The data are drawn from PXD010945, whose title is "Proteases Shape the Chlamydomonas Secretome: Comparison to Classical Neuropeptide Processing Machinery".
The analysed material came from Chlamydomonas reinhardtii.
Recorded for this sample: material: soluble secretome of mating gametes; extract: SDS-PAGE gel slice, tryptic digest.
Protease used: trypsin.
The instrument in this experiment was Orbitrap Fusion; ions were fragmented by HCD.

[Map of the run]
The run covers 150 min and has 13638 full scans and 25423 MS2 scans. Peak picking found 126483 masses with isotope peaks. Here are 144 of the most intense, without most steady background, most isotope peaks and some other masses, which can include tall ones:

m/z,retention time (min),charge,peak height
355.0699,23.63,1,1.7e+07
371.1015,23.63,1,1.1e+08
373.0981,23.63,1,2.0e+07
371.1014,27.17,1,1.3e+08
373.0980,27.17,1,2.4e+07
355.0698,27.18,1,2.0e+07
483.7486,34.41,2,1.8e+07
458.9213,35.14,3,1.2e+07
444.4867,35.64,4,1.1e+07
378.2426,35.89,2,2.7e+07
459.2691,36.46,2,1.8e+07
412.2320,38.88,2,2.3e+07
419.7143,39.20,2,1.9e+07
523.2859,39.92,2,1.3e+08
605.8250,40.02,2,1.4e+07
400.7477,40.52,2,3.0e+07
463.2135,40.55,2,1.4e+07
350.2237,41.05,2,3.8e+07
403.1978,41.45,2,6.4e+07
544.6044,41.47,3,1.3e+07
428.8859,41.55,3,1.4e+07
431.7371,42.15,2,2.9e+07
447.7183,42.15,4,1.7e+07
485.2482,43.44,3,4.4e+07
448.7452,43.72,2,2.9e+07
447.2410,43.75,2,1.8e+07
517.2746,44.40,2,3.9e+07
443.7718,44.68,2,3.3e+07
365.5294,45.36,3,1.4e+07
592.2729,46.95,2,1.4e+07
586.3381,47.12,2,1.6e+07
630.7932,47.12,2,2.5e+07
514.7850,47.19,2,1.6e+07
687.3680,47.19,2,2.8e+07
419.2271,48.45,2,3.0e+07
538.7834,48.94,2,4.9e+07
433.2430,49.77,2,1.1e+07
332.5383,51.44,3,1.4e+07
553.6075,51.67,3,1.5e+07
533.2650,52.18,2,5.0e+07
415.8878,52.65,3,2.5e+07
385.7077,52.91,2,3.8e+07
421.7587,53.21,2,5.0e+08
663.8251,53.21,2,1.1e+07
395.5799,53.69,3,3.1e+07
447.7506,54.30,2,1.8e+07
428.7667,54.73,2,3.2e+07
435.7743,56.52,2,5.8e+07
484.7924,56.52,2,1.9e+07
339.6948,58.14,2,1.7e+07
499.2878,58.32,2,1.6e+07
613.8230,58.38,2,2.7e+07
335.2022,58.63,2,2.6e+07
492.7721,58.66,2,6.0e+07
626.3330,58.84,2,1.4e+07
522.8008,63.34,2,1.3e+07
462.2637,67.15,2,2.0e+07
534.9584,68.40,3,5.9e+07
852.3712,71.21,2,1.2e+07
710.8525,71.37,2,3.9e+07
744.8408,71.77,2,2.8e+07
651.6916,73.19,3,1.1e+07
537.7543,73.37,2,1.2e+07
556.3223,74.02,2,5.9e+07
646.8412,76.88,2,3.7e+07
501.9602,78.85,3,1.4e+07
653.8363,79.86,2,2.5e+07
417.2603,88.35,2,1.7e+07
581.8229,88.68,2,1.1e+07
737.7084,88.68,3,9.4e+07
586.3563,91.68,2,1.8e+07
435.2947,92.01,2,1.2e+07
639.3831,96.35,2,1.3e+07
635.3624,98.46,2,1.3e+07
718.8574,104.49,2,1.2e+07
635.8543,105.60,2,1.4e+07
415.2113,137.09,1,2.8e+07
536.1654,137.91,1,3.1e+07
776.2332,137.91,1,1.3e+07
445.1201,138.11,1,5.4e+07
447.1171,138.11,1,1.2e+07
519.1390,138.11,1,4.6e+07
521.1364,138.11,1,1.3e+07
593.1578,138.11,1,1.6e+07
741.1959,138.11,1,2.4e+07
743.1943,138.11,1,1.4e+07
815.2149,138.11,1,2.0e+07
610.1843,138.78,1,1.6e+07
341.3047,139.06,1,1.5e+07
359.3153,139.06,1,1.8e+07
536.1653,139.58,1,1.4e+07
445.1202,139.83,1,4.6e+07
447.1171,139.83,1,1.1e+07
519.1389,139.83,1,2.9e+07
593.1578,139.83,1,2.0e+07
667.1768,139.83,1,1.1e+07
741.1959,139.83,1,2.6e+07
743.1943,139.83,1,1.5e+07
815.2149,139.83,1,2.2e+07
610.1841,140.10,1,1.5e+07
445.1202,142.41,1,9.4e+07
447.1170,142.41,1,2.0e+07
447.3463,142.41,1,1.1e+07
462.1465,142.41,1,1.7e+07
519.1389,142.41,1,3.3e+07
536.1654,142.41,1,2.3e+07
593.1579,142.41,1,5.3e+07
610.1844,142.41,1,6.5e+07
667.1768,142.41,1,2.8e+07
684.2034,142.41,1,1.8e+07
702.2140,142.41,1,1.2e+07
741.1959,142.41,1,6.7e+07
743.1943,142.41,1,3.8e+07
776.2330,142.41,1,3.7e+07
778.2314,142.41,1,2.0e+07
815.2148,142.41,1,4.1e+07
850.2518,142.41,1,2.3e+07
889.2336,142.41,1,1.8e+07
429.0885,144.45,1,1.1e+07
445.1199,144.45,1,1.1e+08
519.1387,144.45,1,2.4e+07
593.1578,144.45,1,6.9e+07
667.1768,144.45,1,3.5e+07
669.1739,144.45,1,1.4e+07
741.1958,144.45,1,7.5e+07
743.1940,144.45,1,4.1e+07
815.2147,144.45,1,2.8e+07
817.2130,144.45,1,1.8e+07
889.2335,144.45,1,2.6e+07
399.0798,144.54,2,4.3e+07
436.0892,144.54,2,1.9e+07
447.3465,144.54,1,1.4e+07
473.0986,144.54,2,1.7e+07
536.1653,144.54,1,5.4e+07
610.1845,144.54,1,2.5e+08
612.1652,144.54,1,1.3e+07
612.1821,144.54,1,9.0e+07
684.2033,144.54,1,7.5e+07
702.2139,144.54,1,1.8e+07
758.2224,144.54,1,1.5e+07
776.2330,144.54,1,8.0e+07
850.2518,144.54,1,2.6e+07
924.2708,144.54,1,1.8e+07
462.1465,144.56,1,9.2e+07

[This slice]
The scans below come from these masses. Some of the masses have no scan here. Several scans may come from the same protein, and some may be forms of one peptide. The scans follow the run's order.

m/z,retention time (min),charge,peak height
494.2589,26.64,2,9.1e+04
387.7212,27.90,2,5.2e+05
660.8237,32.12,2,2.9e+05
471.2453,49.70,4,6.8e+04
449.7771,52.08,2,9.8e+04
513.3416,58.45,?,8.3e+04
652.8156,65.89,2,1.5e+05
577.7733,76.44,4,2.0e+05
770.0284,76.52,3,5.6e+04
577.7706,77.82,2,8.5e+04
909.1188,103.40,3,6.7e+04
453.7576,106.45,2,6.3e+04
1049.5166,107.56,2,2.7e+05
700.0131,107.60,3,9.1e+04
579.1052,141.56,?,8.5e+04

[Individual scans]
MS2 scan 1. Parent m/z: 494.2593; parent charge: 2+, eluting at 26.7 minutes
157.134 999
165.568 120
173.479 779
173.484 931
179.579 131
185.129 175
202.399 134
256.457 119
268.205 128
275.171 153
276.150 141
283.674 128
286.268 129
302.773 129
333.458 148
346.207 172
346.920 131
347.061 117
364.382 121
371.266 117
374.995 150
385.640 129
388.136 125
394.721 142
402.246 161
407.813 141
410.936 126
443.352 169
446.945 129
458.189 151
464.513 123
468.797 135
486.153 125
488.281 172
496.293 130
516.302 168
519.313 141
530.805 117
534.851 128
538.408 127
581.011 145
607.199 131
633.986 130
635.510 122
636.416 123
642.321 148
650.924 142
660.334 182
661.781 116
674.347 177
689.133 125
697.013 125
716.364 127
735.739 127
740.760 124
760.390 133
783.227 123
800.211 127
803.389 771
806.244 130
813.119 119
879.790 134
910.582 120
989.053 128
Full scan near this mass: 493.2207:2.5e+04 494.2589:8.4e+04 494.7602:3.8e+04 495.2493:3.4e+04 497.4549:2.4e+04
Peak labels: 275.171 y3+ +GAK | 346.207 y4+ +A | 488.281 y6+ +AA | 674.347 y8+ +DA | 803.389 y9+ +E | 185.129 b2+ +AI | 157.134 a2+
Peptide candidates:
- AIEDAAAAGAK - 99%
Protein: CN hydrolase domain-containing protein (CHLRE_11g467717v5, A0A2K3D7T0)

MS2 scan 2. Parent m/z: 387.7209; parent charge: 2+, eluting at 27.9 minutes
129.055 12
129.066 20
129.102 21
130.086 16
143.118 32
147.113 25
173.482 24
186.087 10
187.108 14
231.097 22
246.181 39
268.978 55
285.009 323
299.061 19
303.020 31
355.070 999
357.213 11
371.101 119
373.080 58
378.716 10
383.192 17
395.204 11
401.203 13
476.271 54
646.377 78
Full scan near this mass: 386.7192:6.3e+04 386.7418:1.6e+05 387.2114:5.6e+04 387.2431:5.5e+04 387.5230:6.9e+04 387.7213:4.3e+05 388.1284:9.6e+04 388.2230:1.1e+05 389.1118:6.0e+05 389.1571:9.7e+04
Peak labels: 147.113 y1+ +K | 246.181 y2+ +V | 476.271 y4+ +TE | 646.377 y6+ +GI | 129.066 b2+ +GA | 186.087 b3+ +G | 129.102 y1-H2O+ | 130.086 y1-NH3+ | 357.213 y3-H2O+ | 378.716 parent-H2O++
Peptide candidates:
- GAGITEVK - 90%
Protein: Serine/threonine-protein phosphatase (CHLRE_09g391023v5, A0A2K3DE67)

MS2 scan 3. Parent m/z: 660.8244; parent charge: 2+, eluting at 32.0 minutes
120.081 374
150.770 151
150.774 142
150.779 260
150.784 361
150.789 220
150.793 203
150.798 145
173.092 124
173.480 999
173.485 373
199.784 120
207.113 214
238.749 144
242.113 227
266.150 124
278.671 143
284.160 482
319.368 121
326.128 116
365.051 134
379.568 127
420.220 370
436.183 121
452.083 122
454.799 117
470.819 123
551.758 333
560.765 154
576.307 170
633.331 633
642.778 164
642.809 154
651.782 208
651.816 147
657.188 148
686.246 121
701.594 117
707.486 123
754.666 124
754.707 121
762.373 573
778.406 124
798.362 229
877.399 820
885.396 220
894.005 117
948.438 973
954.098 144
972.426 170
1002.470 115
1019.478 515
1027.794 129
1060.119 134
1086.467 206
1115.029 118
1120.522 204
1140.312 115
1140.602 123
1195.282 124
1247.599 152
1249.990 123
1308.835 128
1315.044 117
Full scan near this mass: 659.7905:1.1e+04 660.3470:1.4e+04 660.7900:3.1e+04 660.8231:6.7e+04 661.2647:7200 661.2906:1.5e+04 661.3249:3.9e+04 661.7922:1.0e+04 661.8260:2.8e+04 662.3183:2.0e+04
Peak labels: 420.220 y4+ | 576.307 y6+ +GV | 633.331 y7+ +G | 762.373 y8+ +E | 877.399 y9+ +D | 948.438 y10+ +A | 1019.478 y11+ +A | 1120.522 y12+ +T | 560.765 y12++ | 551.758 y12-H2O++ | 284.160 b3-H2O+ | 651.816 parent-H2O++
Peptide candidates:
- LSTAADEGGVSTGR - 99%
Protein: Uncharacterized protein (CHLRE_08g361850v5, A0A2K3DGL4)

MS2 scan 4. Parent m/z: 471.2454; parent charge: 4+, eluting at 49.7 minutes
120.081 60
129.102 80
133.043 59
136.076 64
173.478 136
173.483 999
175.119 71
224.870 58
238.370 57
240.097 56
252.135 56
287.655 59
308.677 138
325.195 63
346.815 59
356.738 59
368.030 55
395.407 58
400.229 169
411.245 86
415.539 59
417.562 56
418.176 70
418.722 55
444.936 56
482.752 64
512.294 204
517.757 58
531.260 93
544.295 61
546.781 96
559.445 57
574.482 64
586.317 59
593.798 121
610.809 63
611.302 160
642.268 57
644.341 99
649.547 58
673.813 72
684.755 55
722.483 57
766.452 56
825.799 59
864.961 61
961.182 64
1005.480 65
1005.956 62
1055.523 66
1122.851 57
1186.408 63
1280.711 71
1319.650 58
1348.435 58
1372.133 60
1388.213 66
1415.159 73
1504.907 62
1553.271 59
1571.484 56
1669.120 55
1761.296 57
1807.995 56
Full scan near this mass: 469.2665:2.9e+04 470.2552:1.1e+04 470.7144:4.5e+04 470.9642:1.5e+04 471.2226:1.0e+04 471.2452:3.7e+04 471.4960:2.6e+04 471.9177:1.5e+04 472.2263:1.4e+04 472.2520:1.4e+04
Peak labels: 175.119 y1+ +R | 411.245 y3+ +HV | 512.294 y4+ +T | 418.176 b3+ +C[+57.0215]KE | 531.260 b4+ +L | 644.341 b5+ +L | 418.722 y7-NH3++ | 482.752 y8-H2O++ | 546.781 y9-H2O++ | 610.809 y10-H2O++ | 611.302 y10-NH3++ | 133.043 a1+
Peptide candidates:
- C[+57.0215]KELLQQEQNVTHVR - 90%
Protein: Serine/threonine-protein phosphatase (CHLRE_09g391023v5, A0A2K3DE67)

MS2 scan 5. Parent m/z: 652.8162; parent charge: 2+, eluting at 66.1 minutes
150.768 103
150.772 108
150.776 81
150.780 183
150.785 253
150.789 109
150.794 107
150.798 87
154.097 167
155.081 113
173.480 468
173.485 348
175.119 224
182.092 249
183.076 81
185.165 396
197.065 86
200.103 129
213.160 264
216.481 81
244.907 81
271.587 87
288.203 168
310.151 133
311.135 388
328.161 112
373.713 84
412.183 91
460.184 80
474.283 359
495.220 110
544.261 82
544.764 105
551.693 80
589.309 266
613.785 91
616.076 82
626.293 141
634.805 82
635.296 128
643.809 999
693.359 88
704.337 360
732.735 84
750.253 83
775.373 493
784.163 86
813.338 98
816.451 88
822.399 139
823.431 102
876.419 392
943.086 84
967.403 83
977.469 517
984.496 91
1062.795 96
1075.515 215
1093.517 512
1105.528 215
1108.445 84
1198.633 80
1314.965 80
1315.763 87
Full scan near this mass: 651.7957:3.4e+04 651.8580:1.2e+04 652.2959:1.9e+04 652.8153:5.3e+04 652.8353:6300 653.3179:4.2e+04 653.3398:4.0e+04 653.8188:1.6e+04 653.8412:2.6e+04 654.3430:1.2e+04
Peak labels: 175.119 y1+ +R | 288.203 y2+ +L | 474.283 y3+ +W | 589.309 y4+ +D | 704.337 y5+ +D | 775.373 y6+ +A | 876.419 y7+ +T | 977.469 y8+ +T | 1105.528 y9+ +Q | 200.103 b2+ +QA | 328.161 b3+ +Q | 544.261 y9-H2O++ | 182.092 b2-H2O+ | 183.076 b2-NH3+ | 310.151 b3-H2O+ | 311.135 b3-NH3+ | 412.183 b4-NH3+ | 813.338 b8-H2O+ | 643.809 parent-H2O++ | 544.764 y9-H2O++ 13C
Peptide candidates:
- QAQTTADDWLR - 99%
Protein: Chloroplast vesicle-inducing protein in plastids 1 (CHLRE_13g583550v5, Q66YD0)

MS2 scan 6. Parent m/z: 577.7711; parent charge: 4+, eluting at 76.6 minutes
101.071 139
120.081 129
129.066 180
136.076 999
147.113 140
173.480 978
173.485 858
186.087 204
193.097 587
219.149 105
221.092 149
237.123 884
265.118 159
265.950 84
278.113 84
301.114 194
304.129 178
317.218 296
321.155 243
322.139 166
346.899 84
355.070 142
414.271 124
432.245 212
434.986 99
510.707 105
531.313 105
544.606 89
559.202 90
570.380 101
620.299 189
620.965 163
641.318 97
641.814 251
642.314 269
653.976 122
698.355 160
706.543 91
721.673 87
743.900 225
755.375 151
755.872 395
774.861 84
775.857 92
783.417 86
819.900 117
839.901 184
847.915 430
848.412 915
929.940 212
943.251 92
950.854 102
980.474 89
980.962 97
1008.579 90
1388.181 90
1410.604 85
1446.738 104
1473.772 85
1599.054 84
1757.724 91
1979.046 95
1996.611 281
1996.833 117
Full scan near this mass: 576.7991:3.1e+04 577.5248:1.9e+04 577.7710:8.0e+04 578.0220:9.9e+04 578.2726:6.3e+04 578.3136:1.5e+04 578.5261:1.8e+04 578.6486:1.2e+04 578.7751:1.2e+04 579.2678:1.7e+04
Peak labels: 147.113 y1+ +K | 317.218 y3+ +GL | 432.245 y4+ +N[+0.9840] | 531.313 y5+ +V | 641.814 y11++ | 698.355 y12++ +I | 755.872 y13++ +D | 819.900 y14++ +Q | 848.412 y15++ +G | 929.940 y16++ +Y | 620.299 y16+++ | 980.474 y17++ +T | 653.976 y17+++ | 129.066 b2+ +GA | 186.087 b3+ +G | 839.901 y15-NH3++ | 101.071 a2+ | 301.114 GQD internal | 304.129 GYT-H2O internal | 322.139 GYT internal | 120.081 F immonium | 136.076 Y immonium | 642.314 y11++ 13C
Peptide candidates:
- GAGYTYGQDISEHFNHVN[+0.9840]GLK - 99%
Protein: Serine/threonine-protein phosphatase (CHLRE_09g391023v5, A0A2K3DE67)

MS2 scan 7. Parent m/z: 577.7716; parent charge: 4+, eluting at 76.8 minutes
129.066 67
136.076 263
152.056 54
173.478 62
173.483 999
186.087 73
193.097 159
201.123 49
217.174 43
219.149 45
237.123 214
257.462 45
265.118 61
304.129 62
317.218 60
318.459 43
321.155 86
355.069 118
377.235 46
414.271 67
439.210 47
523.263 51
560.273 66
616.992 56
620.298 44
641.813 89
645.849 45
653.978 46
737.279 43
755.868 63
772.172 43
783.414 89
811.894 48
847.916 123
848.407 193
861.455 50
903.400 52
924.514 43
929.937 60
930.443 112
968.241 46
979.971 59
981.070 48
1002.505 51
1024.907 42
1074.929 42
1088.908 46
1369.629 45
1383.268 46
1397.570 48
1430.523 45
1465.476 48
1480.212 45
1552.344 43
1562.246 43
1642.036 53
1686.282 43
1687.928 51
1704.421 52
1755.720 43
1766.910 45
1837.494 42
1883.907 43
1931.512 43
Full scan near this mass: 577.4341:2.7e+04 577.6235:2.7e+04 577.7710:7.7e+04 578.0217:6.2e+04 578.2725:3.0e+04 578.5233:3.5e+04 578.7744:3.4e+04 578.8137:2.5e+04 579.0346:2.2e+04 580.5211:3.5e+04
The same precursor as scan 6 and at about the same time. The peaks in common include scan 6's b3+, y3+, y11++, y13++, y15++, y16++, y16+++ and y17+++.
Peak labels: 317.218 y3+ +GLK | 641.813 y11++ | 755.868 y13++ +DI | 848.407 y15++ +GQ | 929.937 y16++ +Y | 620.298 y16+++ | 653.978 y17+++ +T | 129.066 b2+ +GA | 186.087 b3+ +G | 136.076 Y immonium | 930.443 y16++ 13C
Peptide candidates:
- GAGYTYGQDISEHFNHVN[+0.9840]GLK - 70%
- GAGYTYGQDISEHFN[+0.9840]HVNGLK - 15%
Protein: Serine/threonine-protein phosphatase (CHLRE_09g391023v5, A0A2K3DE67)

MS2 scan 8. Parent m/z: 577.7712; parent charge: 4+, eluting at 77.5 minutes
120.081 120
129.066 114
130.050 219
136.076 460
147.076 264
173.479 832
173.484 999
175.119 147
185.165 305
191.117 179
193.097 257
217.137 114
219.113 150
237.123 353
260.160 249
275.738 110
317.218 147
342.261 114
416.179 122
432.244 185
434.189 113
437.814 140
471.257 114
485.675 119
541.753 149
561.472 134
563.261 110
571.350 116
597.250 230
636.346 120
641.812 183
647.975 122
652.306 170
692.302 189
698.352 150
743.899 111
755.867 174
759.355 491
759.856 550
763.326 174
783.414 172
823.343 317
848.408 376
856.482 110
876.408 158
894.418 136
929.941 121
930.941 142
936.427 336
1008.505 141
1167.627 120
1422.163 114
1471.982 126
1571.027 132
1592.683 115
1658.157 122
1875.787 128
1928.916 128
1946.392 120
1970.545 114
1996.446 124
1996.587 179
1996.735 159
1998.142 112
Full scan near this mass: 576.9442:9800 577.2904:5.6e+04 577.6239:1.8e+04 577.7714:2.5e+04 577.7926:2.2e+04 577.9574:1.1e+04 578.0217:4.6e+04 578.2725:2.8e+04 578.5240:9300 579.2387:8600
The same precursor as scan 6. Recurring here: that scan's b2+, y3+, y4+, y11++, y12++, y13++, y15++ and y16++.
Peak labels: 317.218 y3+ +GLK | 432.244 y4+ +N[+0.9840] | 641.812 y11++ | 698.352 y12++ +I | 755.867 y13++ +D | 848.408 y15++ +GQ | 929.941 y16++ +Y | 129.066 b2+ +GA | 120.081 F immonium | 136.076 Y immonium
Peptide candidates:
- GAGYTYGQDISEHFNHVN[+0.9840]GLK - 80%
Protein: Serine/threonine-protein phosphatase (CHLRE_09g391023v5, A0A2K3DE67), if the peptide is right

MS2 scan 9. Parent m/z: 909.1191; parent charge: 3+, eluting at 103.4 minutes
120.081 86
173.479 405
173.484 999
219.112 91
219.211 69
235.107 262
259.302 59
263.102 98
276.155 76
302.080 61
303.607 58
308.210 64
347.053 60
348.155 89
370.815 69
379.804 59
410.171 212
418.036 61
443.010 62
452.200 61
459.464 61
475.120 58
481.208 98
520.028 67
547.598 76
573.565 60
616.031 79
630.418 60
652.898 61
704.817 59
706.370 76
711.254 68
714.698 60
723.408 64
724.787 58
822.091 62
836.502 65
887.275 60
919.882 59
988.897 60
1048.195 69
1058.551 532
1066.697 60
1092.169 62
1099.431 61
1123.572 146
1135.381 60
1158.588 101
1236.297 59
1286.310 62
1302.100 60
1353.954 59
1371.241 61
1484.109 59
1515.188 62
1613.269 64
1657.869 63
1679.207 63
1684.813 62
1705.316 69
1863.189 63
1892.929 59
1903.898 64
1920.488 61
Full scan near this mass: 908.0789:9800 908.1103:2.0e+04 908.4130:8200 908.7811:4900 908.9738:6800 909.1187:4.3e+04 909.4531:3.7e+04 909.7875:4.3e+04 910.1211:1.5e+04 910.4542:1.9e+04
Peak labels: 276.155 y2+ +EK | 1058.551 y20++ | 1158.588 y22++ +AE | 263.102 b2+ +DF | 410.171 b3+ +F | 481.208 b4+ +A | 235.107 a2+ | 348.155 FAE internal | 120.081 F immonium
Peptide candidates:
- DFFAEPSQASLTC[+57.0215]VVSGPVTIKDEK - 60%
Protein: Uncharacterized protein (CHLRE_08g361850v5, A0A2K3DGL4), if the peptide is right

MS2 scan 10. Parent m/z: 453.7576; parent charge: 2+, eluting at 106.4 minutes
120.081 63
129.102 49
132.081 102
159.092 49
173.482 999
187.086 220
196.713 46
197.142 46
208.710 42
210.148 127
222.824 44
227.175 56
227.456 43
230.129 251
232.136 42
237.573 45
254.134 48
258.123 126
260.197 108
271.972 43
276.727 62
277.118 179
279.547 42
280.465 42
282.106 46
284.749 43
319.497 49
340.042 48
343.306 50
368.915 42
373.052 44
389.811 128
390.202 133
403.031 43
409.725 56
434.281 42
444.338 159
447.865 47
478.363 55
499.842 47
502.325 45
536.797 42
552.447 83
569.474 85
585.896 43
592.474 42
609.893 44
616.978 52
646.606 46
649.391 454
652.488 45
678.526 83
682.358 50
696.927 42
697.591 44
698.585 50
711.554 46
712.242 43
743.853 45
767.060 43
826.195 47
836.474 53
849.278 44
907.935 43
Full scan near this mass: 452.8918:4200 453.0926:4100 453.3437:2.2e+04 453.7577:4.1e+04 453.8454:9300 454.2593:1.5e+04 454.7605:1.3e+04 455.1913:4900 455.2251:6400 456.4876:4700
Peak labels: 260.197 y2+ +LK | 502.325 y4+ +EL | 649.391 y5+ +F | 258.123 b2+ +AW | 129.102 y1-H2O+ | 409.725 y6-NH3++ | 230.129 a2+ | 390.202 FEL internal | 120.081 F immonium | 159.092 W immonium
Peptide candidates:
- AWFELLK - 85%
Protein: Intraflagellar transport protein 27 (IFT27, A8HN58)

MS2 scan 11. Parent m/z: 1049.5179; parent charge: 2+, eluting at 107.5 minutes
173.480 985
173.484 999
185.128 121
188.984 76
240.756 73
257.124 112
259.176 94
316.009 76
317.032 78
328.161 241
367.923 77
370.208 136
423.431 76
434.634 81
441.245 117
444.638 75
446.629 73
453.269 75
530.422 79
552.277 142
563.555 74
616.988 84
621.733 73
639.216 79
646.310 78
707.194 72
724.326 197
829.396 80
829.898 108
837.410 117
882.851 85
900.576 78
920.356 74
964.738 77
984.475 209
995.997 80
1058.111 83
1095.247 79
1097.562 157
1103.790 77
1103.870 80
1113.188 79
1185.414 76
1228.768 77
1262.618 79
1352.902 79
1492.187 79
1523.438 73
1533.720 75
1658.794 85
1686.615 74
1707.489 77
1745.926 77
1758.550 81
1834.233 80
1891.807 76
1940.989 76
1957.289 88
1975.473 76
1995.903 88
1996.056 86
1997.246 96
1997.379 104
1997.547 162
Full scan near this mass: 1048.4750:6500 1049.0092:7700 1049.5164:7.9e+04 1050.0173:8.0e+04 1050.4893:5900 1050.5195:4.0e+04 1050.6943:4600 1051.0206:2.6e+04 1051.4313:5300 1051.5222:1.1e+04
Peak labels: 552.277 y4+ | 724.326 y6+ +GD | 837.410 y7+ +L | 984.475 y8+ +F | 1097.562 y9+ +L | 829.396 y14++ | 185.128 b2+ +IA | 370.208 b4+ +GQ | 441.245 b5+ +A | 829.898 y14++ 13C
Peptide candidates:
- IAGQAPDANYLFLGDYVDR - 90%
Protein: Serine/threonine-protein phosphatase (CHLRE_09g391023v5, A0A2K3DE67)

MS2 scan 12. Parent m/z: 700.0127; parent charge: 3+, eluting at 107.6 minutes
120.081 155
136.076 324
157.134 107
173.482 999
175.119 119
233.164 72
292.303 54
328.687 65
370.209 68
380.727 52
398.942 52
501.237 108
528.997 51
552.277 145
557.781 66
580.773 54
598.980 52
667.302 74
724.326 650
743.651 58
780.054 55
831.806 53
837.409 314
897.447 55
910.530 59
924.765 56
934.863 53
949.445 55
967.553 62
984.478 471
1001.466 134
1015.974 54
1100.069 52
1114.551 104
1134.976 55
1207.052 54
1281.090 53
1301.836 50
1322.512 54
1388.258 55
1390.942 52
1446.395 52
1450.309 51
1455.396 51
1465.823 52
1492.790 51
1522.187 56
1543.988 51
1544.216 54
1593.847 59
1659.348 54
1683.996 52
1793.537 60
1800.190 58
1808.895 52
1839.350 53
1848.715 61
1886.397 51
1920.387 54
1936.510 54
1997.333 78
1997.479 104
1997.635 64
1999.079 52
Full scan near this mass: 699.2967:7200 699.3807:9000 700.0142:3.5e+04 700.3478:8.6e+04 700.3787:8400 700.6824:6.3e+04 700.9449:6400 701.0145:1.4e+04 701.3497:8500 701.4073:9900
Same neutral mass as scan 11, at another charge and at about the same time. The peaks in common include that scan's b4+, y4+, y6+, y7+ and y8+.
Peak labels: 175.119 y1+ +R | 552.277 y4+ +YVD | 667.302 y5+ +D | 724.326 y6+ +G | 837.409 y7+ +L | 984.478 y8+ +F | 370.209 b4+ | 1001.466 b10+ | 1114.551 b11+ +L | 1808.895 b17+ | 157.134 a2+ | 120.081 F immonium | 136.076 Y immonium
Peptide candidates:
- IAGQAPDANYLFLGDYVDR - 99%
Protein: Serine/threonine-protein phosphatase (CHLRE_09g391023v5, A0A2K3DE67)

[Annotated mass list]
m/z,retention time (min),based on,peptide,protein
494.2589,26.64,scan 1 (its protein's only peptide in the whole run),AIEDAAAAGAK,CN hydrolase domain-containing protein (A0A2K3D7T0) (rests on one peptide)
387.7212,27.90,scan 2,GAGITEVK,Serine/threonine-protein phosphatase (A0A2K3DE67)
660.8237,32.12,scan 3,LSTAADEGGVSTGR,Uncharacterized protein (A0A2K3DGL4)
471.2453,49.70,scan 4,C[+57.0215]KELLQQEQNVTHVR,Serine/threonine-protein phosphatase (A0A2K3DE67)
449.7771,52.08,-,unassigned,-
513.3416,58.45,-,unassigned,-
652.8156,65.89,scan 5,QAQTTADDWLR,Chloroplast vesicle-inducing protein in plastids 1 (Q66YD0)
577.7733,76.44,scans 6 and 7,GAGYTYGQDISEHFNHVN[+0.9840]GLK,Serine/threonine-protein phosphatase (A0A2K3DE67)
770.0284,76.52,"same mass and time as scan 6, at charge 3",GAGYTYGQDISEHFNHVN[+0.9840]GLK,Serine/threonine-protein phosphatase (A0A2K3DE67)
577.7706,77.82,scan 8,GAGYTYGQDISEHFNHVN[+0.9840]GLK (uncertain),"Serine/threonine-protein phosphatase (A0A2K3DE67), if the peptide is right"
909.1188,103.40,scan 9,DFFAEPSQASLTC[+57.0215]VVSGPVTIKDEK (uncertain),"Uncharacterized protein (A0A2K3DGL4), if the peptide is right"
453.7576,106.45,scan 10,AWFELLK,IFT27
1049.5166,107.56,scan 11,IAGQAPDANYLFLGDYVDR,Serine/threonine-protein phosphatase (A0A2K3DE67)
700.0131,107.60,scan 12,IAGQAPDANYLFLGDYVDR,Serine/threonine-protein phosphatase (A0A2K3DE67)
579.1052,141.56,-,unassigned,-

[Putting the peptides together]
- Scans 2, 4, 6, 7, 11 and 12: 4 peptides of Serine/threonine-protein phosphatase (CHLRE_09g391023v5, A0A2K3DE67). These scans cover residues 39-53, 75-93, 219-239 and 300-307 of its 315 residues. Scan 8 may belong here too.